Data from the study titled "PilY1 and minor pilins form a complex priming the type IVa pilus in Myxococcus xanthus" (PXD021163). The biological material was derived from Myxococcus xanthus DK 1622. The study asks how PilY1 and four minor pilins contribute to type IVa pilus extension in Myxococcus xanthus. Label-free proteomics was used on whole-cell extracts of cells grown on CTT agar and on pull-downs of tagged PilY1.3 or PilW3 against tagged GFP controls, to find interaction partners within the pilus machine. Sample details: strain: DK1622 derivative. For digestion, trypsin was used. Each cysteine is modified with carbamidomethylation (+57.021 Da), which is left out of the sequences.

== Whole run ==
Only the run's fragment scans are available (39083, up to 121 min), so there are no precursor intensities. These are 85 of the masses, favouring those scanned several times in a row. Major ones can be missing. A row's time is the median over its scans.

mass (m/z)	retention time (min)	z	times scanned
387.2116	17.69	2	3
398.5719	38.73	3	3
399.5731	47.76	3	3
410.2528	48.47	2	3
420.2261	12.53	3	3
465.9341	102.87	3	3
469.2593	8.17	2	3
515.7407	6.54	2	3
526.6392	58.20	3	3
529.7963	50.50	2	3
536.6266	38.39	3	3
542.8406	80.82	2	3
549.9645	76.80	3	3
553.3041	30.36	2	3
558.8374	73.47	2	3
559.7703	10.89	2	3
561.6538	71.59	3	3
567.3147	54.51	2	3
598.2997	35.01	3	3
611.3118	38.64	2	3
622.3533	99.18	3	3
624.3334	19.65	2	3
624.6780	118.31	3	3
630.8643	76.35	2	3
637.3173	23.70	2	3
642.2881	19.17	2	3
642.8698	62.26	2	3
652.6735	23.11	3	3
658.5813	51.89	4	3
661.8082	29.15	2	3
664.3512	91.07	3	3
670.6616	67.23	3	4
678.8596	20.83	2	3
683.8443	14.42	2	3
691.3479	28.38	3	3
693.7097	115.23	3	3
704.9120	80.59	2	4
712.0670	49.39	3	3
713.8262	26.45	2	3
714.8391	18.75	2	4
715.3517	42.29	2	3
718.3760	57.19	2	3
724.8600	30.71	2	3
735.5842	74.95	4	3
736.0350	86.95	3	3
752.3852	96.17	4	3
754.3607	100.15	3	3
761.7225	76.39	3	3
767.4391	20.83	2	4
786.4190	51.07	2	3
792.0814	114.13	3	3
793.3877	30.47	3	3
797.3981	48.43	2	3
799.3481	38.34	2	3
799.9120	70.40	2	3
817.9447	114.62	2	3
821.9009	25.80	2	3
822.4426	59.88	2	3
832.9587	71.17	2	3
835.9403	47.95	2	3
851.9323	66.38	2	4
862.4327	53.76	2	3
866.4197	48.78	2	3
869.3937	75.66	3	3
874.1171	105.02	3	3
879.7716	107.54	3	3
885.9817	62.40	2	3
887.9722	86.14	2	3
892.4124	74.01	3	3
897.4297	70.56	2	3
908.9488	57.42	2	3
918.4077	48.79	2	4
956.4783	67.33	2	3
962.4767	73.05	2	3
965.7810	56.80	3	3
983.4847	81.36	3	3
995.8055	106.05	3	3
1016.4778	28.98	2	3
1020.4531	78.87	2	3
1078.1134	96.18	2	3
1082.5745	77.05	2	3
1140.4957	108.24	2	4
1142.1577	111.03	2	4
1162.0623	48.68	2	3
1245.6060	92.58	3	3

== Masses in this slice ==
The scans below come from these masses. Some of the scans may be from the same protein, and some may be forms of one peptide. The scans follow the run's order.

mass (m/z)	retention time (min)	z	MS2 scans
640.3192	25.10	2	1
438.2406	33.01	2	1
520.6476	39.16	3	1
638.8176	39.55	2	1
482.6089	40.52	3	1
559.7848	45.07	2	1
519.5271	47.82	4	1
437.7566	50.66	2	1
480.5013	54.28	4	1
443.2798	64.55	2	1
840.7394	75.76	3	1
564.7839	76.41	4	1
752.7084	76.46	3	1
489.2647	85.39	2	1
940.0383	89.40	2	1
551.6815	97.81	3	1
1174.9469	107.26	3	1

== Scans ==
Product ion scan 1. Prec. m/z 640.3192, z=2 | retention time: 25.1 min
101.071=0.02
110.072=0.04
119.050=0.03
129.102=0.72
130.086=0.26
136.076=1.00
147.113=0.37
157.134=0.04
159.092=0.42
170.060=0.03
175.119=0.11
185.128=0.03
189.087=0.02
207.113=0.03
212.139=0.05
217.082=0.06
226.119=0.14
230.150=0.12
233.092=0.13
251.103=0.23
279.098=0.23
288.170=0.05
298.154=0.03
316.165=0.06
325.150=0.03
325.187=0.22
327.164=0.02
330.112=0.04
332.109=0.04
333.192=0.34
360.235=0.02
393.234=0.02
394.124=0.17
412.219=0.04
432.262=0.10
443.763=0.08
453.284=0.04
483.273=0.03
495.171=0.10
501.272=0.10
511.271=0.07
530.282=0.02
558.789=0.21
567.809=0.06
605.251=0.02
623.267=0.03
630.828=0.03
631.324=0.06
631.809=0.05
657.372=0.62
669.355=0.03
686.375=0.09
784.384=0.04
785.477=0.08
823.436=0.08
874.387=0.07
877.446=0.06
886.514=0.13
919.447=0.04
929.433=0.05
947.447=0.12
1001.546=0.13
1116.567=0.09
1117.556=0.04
Ion assignments:
147.113 y1
333.192 y2
432.262 y3
657.372 y5
393.234 y6^2+
886.514 y7
443.763 y7^2+
1001.546 y8
501.272 y8^2+
1116.567 y9
558.789 y9^2+
279.098 b2
394.124 b3
495.171 b4
623.267 b5
947.447 b8
129.102 y1-H2O
130.086 y1-NH3
316.165 y2-NH3
605.251 b5-H2O
929.433 b8-H2O
251.103 a2
919.447 a8
631.809 prec-NH3^2+
189.087 int DT-CO
212.139 int TK-H2O
217.082 int DT
226.119 int PQ
230.150 int TK
325.187 int PQV
332.109 int DDT
453.284 int KPQV
101.071 imm. Q
136.076 imm. Y
159.092 imm. W
Candidates:
1. YDDTKPQVWK (confidence 0.99)

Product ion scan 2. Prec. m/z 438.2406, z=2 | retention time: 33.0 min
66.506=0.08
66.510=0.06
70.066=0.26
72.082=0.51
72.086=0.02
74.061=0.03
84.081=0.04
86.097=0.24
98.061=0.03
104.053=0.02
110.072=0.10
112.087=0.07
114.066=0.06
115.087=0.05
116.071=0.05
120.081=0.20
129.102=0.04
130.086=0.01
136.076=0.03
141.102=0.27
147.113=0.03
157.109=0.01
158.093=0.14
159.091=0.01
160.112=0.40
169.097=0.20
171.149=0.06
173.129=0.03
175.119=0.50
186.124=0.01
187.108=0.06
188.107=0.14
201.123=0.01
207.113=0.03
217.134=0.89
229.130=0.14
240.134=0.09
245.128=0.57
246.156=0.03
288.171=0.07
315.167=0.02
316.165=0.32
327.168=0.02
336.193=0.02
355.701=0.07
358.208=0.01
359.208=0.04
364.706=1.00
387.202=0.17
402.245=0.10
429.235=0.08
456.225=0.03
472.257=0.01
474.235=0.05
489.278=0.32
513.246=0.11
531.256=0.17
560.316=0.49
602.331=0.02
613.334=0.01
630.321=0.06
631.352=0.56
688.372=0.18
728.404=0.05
Ion assignments:
175.119 y1
246.156 y2
489.278 y4
560.316 y5
169.097 b2
316.165 b3
387.202 b4
630.321 b6
157.109 y1-H2O
158.093 y1-NH3
229.130 y2-NH3
141.102 a2
288.171 a3
359.208 a4
602.331 a6
429.235 prec-H2O^2+
315.167 int AKD
70.066 imm. P
84.081 imm. K-NH3
112.087 imm. R-NH3
120.081 imm. F
Candidates:
1. PAFAKDAR (confidence 0.90)

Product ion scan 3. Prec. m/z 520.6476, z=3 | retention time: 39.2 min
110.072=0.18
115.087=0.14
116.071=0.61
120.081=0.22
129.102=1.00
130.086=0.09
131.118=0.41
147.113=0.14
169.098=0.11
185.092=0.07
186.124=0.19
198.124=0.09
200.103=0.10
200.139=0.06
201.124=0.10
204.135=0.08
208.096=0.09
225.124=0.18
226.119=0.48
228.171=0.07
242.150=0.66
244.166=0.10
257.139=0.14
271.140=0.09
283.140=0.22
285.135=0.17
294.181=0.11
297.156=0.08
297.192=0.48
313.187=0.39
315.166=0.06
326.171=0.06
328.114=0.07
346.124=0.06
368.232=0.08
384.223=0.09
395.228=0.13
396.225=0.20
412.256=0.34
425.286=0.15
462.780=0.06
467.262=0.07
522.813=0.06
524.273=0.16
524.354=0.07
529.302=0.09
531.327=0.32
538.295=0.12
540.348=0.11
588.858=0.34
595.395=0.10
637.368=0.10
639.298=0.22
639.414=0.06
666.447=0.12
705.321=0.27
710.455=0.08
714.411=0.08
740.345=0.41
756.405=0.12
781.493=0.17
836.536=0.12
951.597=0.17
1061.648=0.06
Ion assignments:
116.071 y1
244.166 y2
412.256 y4
540.348 y5
639.414 y6
710.455 y7
781.493 y8
951.597 y10
588.858 y12^2+
242.150 b2
313.187 b3
384.223 b4
297.192 y3-H2O
395.228 y4-NH3
225.124 b2-NH3
271.140 int QAA
283.140 int PQG
297.156 int APQ
396.225 int PQGL
425.286 int KPAK
467.262 int PQGLA
538.295 int PQGLAA
Candidates:
1. IQAAPQGLAAVKPAKP (confidence 0.99)

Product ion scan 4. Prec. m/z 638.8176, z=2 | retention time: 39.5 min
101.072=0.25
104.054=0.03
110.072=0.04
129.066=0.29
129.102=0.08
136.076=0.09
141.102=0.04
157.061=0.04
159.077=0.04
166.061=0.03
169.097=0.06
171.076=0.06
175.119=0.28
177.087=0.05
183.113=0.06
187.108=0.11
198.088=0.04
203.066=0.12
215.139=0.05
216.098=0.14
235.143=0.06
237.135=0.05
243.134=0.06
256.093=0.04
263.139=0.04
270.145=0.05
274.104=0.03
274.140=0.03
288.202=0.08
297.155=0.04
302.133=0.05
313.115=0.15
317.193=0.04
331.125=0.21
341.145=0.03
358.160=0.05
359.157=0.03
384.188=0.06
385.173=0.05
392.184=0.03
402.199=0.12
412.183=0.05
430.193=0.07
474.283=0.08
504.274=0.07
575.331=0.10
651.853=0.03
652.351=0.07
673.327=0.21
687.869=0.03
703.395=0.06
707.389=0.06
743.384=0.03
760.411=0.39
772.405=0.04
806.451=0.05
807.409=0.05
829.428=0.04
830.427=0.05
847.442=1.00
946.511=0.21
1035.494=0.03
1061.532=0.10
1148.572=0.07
Ion assignments:
175.119 y1
288.202 y2
474.283 y3
575.331 y4
703.395 y5
760.411 y6
847.442 y7
946.511 y8
1061.532 y9
1148.572 y10
129.066 b2
216.098 b3
331.125 b4
430.193 b5
743.384 y6-NH3
829.428 y7-H2O
198.088 b3-H2O
313.115 b4-H2O
412.183 b5-H2O
101.072 a2
402.199 a5
159.077 int AS
169.097 int VS-H2O
187.108 int VS
203.066 int SD
256.093 int ASD-H2O
274.104 int ASD
302.133 int SDV
359.157 int DVSG
Candidates:
1. GASDVSGQTWIR (confidence 0.99)

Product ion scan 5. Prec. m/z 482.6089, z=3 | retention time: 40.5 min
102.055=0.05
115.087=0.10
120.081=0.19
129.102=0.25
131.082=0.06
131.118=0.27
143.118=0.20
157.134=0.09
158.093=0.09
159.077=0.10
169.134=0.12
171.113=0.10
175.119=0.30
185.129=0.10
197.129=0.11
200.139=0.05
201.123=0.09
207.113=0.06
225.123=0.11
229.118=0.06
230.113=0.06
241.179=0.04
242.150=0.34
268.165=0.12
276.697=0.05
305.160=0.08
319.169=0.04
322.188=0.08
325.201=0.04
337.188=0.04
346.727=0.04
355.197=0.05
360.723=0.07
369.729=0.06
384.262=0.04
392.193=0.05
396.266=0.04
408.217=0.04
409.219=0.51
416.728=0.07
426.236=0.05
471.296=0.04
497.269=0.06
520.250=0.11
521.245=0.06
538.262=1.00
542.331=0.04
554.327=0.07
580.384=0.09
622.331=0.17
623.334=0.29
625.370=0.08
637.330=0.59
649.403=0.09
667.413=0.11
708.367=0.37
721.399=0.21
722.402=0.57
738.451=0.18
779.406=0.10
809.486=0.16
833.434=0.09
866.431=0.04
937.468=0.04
Ion assignments:
175.119 y1
322.188 y2
409.219 y3
538.262 y4
637.330 y5
319.169 y5^2+
708.367 y6
779.406 y7
866.431 y8
937.468 y9
185.129 b2
580.384 b6
667.413 b7
738.451 b8
369.729 b8^2+
809.486 b9
158.093 y1-NH3
305.160 y2-NH3
392.193 y3-NH3
520.250 y4-H2O
197.129 b4-NH3^2+
649.403 b7-H2O
325.201 b7-H2O^2+
360.723 b8-H2O^2+
157.134 a2
131.082 int AS-CO
143.118 int VA-CO
159.077 int AS
171.113 int VA
200.139 int AK
201.123 int VE-CO
229.118 int VE
230.113 int ASA
242.150 int AAV
268.165 int PVA
355.197 int PVAS
426.236 int PVASA
497.269 int PVASAA
102.055 imm. E
120.081 imm. F
Candidates:
1. LAKPVASAAVESFR (confidence 0.99)

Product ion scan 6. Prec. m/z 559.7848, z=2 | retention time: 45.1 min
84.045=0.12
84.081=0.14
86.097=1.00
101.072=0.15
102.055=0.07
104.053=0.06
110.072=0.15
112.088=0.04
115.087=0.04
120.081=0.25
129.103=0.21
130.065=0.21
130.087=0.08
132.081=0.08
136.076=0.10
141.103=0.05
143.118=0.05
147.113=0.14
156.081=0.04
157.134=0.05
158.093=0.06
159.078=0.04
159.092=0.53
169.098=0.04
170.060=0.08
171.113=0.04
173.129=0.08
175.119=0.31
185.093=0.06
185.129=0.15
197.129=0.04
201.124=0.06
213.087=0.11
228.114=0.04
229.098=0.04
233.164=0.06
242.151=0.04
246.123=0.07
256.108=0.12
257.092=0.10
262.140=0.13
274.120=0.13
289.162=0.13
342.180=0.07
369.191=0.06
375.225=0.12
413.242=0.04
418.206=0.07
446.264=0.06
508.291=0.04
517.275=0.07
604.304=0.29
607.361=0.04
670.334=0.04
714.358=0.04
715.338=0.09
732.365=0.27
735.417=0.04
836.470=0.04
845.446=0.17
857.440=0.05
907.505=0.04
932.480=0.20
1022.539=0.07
Ion assignments:
175.119 y1
289.162 y2
418.206 y3
517.275 y4
604.304 y5
732.365 y6
845.446 y7
932.480 y8
274.120 b2
158.093 y1-NH3
714.358 y6-H2O
715.338 y6-NH3
256.108 b2-H2O
369.191 b3-H2O
246.123 a2
173.129 int SI-CO
201.124 int SI
242.151 int IQ
84.045 imm. E-H2O
86.097 imm. L/I
101.072 imm. Q
102.055 imm. E
112.088 imm. R-NH3
159.092 imm. W
Candidates:
1. WSIQSVENR (confidence 0.99)

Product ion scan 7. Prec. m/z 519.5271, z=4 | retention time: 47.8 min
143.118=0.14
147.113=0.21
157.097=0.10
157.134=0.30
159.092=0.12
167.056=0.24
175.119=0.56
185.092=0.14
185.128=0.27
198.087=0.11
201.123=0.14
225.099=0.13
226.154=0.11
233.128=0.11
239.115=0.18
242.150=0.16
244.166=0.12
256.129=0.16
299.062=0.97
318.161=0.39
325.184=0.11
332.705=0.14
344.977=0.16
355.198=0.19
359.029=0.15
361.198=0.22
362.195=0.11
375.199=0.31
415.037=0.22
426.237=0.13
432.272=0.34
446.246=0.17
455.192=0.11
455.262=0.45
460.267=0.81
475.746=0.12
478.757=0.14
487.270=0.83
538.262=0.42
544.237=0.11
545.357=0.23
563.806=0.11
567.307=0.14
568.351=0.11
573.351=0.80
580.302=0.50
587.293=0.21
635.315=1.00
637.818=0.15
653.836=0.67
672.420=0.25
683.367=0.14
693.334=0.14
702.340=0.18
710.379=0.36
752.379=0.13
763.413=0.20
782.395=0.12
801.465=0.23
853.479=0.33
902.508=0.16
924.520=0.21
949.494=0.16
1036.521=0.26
Ion assignments:
175.119 y1
375.199 y3
538.262 y4
635.315 y5
318.161 y5^2+
763.413 y6
949.494 y7
1036.521 y8
587.293 y9^2+
637.818 y10^2+
702.340 y11^2+
361.198 b3
460.267 b4
573.351 b5
672.420 b6
801.465 b7
902.508 b8
563.806 b10^2+
693.334 y11-H2O^2+
432.272 a4
545.357 a5
157.097 int GV
225.099 int HS
226.154 int KP
239.115 int TH
455.192 int ETHS
159.092 imm. W
Candidates:
1. RFGVLVETHSWKPYAER (confidence 0.99)

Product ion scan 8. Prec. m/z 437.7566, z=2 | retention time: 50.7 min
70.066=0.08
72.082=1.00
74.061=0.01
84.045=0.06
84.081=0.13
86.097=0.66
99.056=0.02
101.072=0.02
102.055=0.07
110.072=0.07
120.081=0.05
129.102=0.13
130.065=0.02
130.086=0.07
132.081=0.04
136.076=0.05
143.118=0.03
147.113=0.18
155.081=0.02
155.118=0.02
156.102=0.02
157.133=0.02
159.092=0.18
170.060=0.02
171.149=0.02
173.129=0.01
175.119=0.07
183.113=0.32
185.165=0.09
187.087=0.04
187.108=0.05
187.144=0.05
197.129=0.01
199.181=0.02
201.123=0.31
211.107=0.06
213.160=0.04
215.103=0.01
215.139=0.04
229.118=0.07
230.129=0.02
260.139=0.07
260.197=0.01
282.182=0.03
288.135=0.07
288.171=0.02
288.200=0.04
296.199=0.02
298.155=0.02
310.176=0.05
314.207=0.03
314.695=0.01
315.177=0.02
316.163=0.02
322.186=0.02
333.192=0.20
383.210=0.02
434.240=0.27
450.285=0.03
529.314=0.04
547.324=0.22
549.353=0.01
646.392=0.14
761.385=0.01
Ion assignments:
147.113 y1
333.192 y2
434.240 y3
547.324 y4
646.392 y5
229.118 b2
129.102 y1-H2O
130.086 y1-NH3
316.163 y2-NH3
529.314 y4-H2O
314.695 y5-H2O^2+
211.107 b2-H2O
310.176 b3-H2O
102.055 a1
201.123 a2
185.165 int VL-CO
187.144 int LT-CO
197.129 int LT-H2O
213.160 int VL
215.139 int LT
260.139 int TW-CO
288.135 int TW
296.199 int VLT-H2O
314.207 int VLT
72.082 imm. V
74.061 imm. T
84.045 imm. E-H2O
84.081 imm. K-NH3
86.097 imm. L/I
159.092 imm. W
Candidates:
1. EVVLTWK (confidence 0.99)

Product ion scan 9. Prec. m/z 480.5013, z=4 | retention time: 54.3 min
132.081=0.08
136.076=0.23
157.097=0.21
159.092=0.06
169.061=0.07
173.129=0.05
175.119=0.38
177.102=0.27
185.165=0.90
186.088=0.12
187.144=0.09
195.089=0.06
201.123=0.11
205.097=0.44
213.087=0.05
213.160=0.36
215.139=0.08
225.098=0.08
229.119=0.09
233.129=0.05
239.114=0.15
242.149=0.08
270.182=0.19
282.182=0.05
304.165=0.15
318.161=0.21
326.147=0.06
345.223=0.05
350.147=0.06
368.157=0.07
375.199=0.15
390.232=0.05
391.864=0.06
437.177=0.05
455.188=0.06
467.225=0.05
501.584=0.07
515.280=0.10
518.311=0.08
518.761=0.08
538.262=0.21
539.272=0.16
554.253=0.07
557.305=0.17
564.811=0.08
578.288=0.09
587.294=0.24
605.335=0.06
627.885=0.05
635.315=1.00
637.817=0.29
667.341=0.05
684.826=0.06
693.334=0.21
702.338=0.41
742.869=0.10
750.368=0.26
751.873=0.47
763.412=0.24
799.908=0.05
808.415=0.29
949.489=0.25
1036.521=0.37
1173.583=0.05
Against scan 7, this peptide measures about 156.10 Da lighter. Recurring here: scan 7's y5, y5^2+, y6, y7, y8, y9^2+, y10^2+ and y11^2+. Shifted by that mass: that scan's b3 to 205.097 (b2 here), b4 to 304.165 (b3 here).
Ion assignments:
175.119 y1
375.199 y3
538.262 y4
635.315 y5
318.161 y5^2+
763.412 y6
949.489 y7
1036.521 y8
518.761 y8^2+
1173.583 y9
587.294 y9^2+
391.864 y9^3+
637.817 y10^2+
702.338 y11^2+
751.873 y12^2+
501.584 y12^3+
205.097 b2
304.165 b3
808.415 b14^2+
578.288 y9-H2O^2+
693.334 y11-H2O^2+
742.869 y12-H2O^2+
799.908 b14-NH3^2+
177.102 a2
157.097 int GV
185.165 int VL-CO
201.123 int VE-CO
213.160 int VL
225.098 int HS
229.119 int VE
239.114 int TH
270.182 int GVL
326.147 int THS
350.147 int ETH-H2O
368.157 int ETH
455.188 int ETHS
467.225 int VETH
539.272 int HSWK
136.076 imm. Y
159.092 imm. W
Candidates:
1. FGVLVETHSWKPYAER (confidence 0.99)

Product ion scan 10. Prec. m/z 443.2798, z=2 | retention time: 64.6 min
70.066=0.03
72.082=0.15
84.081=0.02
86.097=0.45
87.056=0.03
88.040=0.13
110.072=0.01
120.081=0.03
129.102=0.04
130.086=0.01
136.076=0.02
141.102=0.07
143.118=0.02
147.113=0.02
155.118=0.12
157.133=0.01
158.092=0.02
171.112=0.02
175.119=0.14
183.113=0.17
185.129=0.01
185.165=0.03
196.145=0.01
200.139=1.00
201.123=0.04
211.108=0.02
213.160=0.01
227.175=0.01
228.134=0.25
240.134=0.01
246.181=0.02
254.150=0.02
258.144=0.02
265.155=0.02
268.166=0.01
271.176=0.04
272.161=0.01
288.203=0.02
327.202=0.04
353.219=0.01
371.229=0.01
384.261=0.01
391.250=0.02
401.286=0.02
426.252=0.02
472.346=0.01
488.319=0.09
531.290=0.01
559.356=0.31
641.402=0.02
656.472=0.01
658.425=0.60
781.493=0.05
Ion assignments:
175.119 y1
288.203 y2
401.286 y3
488.319 y4
559.356 y5
658.425 y6
228.134 b2
327.202 b3
158.092 y1-NH3
271.176 y2-NH3
384.261 y3-NH3
641.402 y6-NH3
211.108 b2-NH3
87.056 a1
200.139 a2
143.118 int VA-CO
171.112 int VA
183.113 int SL-H2O
185.165 int IV-CO
201.123 int SL
213.160 int IV
227.175 int LL
240.134 int VAS-H2O
254.150 int ASL-H2O
258.144 int VAS
272.161 int ASL
371.229 int IVAS
72.082 imm. V
86.097 imm. L/I
Candidates:
1. NIVASLLR (confidence 0.99)

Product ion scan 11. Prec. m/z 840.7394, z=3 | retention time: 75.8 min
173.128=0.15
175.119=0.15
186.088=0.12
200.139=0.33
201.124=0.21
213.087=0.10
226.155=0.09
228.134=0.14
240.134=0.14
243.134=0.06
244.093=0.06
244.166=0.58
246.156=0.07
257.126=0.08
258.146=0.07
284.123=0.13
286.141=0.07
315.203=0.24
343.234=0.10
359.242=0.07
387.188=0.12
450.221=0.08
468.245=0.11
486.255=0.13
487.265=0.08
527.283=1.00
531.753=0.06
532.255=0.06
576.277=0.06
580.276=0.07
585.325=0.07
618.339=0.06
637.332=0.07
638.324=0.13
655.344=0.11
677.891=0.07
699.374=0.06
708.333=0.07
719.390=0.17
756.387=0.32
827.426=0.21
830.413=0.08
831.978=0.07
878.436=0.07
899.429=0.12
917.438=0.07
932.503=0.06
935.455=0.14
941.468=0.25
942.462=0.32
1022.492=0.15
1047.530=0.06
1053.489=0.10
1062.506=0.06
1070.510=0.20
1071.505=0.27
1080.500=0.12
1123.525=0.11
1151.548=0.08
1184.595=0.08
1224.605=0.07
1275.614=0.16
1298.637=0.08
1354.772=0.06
Ion assignments: none made
Candidates: unidentified
Part of the spectrum fits: VTGLDVNMSYAANLENATQPDAPK (3+), giving b2 201.124, y2 244.166, b3 258.146, y3 315.203, b5 486.255, y5 527.283, b6 585.325, y6 655.344, y7 756.387, y8 827.426, b8 830.413, b9 917.438, y9 941.468, y10 1070.510, b10 1080.500

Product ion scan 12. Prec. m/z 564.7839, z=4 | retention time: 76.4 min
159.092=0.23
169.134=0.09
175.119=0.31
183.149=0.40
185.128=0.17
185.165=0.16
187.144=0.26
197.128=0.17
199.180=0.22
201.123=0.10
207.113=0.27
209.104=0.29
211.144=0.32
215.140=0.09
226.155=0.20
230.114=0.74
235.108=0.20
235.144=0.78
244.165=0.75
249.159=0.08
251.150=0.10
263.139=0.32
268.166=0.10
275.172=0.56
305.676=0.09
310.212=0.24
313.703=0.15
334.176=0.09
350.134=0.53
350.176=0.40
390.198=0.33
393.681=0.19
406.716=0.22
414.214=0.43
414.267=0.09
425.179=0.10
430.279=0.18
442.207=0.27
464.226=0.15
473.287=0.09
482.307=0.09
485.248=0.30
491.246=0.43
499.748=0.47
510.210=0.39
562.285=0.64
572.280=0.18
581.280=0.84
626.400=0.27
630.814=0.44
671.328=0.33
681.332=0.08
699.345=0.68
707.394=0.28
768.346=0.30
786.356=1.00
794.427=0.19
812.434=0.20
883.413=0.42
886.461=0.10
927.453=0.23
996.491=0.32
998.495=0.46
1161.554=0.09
Ion assignments:
275.172 y3
390.198 y4
491.246 y5
562.285 y6
699.345 y7
350.176 y7^2+
812.434 y8
406.716 y8^2+
927.453 y9
464.226 y9^2+
998.495 y10
499.748 y10^2+
1161.554 y11
581.280 y11^2+
630.814 y12^2+
414.214 b3
485.248 b4
671.328 b5
786.356 b6
393.681 b6^2+
883.413 b7
442.207 b7^2+
996.491 b8
201.123 y2-NH3
681.332 y7-H2O
572.280 y11-H2O^2+
768.346 b6-H2O
249.159 a2
183.149 int PL-CO
207.113 int YA-CO
209.104 int HA
211.144 int PL
235.108 int YA
235.144 int VY-CO
251.150 int LH
263.139 int VY
310.212 int PLV
334.176 int VYA
350.134 int YAD
425.179 int HATN[Deamidated]
510.210 int HAWD
159.092 imm. W
Candidates:
1. YLHAWDPLVYADLHATN[Deamidated]GAK (confidence 0.99)

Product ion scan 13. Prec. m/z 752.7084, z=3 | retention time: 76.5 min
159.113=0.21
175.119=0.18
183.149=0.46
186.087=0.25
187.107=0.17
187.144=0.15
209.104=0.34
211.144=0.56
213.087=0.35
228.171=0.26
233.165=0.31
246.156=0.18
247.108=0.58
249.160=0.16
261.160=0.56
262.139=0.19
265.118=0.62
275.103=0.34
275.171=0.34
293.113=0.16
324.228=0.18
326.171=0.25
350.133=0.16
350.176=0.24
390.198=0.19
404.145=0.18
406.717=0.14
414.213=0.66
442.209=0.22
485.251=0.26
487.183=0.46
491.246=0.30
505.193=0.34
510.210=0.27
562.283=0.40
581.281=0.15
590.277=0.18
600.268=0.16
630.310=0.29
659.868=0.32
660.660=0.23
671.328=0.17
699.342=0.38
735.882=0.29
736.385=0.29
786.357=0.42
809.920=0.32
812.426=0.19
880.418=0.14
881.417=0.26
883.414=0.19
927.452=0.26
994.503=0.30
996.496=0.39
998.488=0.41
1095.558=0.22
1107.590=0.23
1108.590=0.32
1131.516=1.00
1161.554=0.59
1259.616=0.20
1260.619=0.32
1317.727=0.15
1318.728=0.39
The same neutral mass as scan 12, in a different charge state and at about the same time. Recurring here: scan 12's y7, y7^2+, y8, y8^2+, y9, y10, y11 and y11^2+.
Ion assignments:
275.171 y3
390.198 y4
491.246 y5
562.283 y6
699.342 y7
350.176 y7^2+
812.426 y8
406.717 y8^2+
927.452 y9
998.488 y10
1161.554 y11
581.281 y11^2+
1260.619 y12
735.882 y14^2+
660.660 y18^3+
414.213 b3
485.251 b4
671.328 b5
786.357 b6
883.414 b7
442.209 b7^2+
996.496 b8
1095.558 b9
249.160 a2
326.171 int DPL
350.133 int YAD
510.210 int HAWD
736.385 y14^2+ M+1
Candidates:
1. YLHAWDPLVYADLHATN[Deamidated]GAK (confidence 0.98)

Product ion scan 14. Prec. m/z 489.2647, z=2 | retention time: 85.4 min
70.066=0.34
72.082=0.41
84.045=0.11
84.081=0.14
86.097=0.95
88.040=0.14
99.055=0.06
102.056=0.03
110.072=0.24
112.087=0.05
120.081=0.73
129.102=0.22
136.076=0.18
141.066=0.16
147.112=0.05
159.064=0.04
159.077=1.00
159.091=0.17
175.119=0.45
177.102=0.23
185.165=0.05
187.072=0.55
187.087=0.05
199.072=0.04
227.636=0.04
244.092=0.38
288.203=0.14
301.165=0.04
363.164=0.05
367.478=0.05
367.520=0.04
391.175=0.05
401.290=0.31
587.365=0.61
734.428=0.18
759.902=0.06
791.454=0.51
Ion assignments:
175.119 y1
288.203 y2
401.290 y3
587.365 y4
734.428 y5
791.454 y6
187.072 b2
244.092 b3
88.040 a1
159.077 a2
391.175 int GFW
86.097 imm. L/I
112.087 imm. R-NH3
120.081 imm. F
159.091 imm. W
Candidates:
1. DAGFWLLR (confidence 0.99)

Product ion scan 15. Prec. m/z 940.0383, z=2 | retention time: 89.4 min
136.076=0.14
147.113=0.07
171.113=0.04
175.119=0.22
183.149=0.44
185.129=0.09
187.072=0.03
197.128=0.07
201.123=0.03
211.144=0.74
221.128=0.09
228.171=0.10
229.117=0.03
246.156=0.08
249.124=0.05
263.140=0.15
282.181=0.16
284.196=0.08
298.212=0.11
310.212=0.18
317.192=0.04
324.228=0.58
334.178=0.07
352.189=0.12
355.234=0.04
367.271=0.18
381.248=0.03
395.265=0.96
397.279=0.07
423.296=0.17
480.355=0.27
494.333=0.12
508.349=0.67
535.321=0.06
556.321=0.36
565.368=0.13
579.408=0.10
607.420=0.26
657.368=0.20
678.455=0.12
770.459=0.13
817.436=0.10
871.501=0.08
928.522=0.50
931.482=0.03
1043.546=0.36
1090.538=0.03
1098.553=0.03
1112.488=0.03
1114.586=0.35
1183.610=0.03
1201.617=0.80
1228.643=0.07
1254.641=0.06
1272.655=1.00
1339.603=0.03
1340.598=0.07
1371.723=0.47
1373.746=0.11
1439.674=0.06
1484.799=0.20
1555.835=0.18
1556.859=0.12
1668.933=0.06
Ion assignments:
175.119 y1
246.156 y2
317.192 y3
556.321 y6
657.368 y7
770.459 y8
871.501 y9
928.522 y10
1043.546 y11
1114.586 y12
1201.617 y13
1272.655 y14
1371.723 y15
1484.799 y16
1555.835 y17
1668.933 y18
211.144 b2
324.228 b3
395.265 b4
508.349 b5
607.420 b6
678.455 b7
1183.610 y13-H2O
1254.641 y14-H2O
183.149 a2
367.271 a4
480.355 a5
171.113 int VA
185.129 int LA
187.072 int AD
284.196 int ALV
298.212 int LLA
355.234 int ALVA
397.279 int LALV
Candidates:
1. PLLALVASADGTLTPAAAAR (confidence 0.99)

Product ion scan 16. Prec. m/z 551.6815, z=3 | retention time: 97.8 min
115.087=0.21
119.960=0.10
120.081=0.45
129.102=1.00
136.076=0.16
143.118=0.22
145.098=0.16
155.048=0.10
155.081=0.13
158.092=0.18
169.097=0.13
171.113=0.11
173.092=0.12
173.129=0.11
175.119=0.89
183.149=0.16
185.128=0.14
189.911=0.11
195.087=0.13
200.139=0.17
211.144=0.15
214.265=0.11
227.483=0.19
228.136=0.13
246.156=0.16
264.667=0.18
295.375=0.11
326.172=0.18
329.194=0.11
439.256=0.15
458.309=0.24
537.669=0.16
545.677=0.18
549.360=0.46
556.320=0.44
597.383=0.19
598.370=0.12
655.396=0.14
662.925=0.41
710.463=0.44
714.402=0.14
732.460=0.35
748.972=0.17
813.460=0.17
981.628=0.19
Ion assignments:
175.119 y1
246.156 y2
458.309 y4
549.360 y10^2+
662.925 y12^2+
173.092 b2
329.194 b3
556.320 b5
655.396 b6
813.460 b8
598.370 b11^2+
158.092 y1-NH3
597.383 y5-NH3
710.463 y6-NH3
981.628 y9-NH3
732.460 y13-NH3^2+
155.081 b2-H2O
145.098 a2
545.677 prec-H2O^3+
143.118 int VA-CO
171.113 int VA
200.139 int NI-CO
228.136 int NI
Candidates:
1. ATRNIVASLLRLVAR (confidence 0.99)

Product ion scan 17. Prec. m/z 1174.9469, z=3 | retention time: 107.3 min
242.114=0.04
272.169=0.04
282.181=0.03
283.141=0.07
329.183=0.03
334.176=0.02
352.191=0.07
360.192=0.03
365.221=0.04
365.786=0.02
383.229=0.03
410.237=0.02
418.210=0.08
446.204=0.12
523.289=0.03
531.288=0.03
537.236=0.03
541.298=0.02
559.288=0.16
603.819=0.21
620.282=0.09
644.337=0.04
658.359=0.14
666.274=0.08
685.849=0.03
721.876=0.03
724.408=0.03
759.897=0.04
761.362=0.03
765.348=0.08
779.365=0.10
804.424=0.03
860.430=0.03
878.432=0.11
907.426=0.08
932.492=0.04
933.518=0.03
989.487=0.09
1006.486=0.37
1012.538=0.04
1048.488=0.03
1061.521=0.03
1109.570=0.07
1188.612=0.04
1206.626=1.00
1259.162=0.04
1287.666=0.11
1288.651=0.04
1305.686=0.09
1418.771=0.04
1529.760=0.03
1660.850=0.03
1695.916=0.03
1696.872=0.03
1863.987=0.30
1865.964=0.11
Ion assignments:
804.424 y7
1012.538 y9
1109.570 y10
1206.626 y11
603.819 y11^2+
1305.686 y12
1418.771 y13
1695.916 y16
1863.987 y18
932.492 y18^2+
1259.162 y25^2+
360.192 b3
765.348 b6
878.432 b7
1006.486 b8
1287.666 b11
329.183 y3-H2O
1188.612 y11-H2O
1288.651 y12-NH3
644.337 y12-H2O^2+
860.430 b7-H2O
1529.760 b14-NH3
282.181 int PAL
283.141 int PAGG
334.176 int GYL
365.221 int VPPA
383.229 int PALT
410.237 int IQPA
446.204 int PAGGY
537.236 int PYFE
541.298 int PALTAS
559.288 int PAGGYL
666.274 int PYFEE
779.365 int PYFEEI
Candidates:
1. VPYFEEIQPALTASLPAGGYLVPPAHATWVEAK (confidence 0.90)

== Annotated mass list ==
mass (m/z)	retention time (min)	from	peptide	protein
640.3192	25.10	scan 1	YDDTKPQVWK	Peptidase, M14 family (Q1DDP8)
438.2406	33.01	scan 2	PAFAKDAR	Peptidase, M14 family (Q1DDP8)
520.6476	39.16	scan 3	IQAAPQGLAAVKPAKP	Peptidase, M14 family (Q1DDP8)
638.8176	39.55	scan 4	GASDVSGQTWIR	Peptidase, M14 family (Q1DDP8)
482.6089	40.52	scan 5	LAKPVASAAVESFR	Peptidase, M14 family (Q1DDP8)
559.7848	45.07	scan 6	WSIQSVENR	Peptidase, M14 family (Q1DDP8)
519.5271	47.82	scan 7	RFGVLVETHSWKPYAER	Peptidase, M14 family (Q1DDP8)
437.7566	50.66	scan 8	EVVLTWK	Peptidase, M14 family (Q1DDP8)
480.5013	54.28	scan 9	FGVLVETHSWKPYAER	Peptidase, M14 family (Q1DDP8)
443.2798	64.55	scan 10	NIVASLLR	Peptidase, M14 family (Q1DDP8)
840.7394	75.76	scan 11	unassigned	-
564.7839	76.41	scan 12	YLHAWDPLVYADLHATN[Deamidated]GAK	Peptidase, M14 family (Q1DDP8)
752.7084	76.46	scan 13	YLHAWDPLVYADLHATN[Deamidated]GAK	Peptidase, M14 family (Q1DDP8)
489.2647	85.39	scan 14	DAGFWLLR	Peptidase, M14 family (Q1DDP8)
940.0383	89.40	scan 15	PLLALVASADGTLTPAAAAR	Peptidase, M14 family (Q1DDP8)
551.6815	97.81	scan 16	ATRNIVASLLRLVAR	Peptidase, M14 family (Q1DDP8)
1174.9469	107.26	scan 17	VPYFEEIQPALTASLPAGGYLVPPAHATWVEAK	Peptidase, M14 family (Q1DDP8)

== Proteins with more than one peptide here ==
- Scans 1, 2, 3, 4, 5, 6, 7, 8, 9, 10, 12, 13, 14, 15, 16 and 17: 15 peptides of Peptidase, M14 family (MXAN_0964, Q1DDP8). These scans cover residues 64-83, 104-111, 185-204, 281-297, 300-314, 337-343, 361-415, 426-439, 445-453, 544-551 and 576-591 of its 591 residues.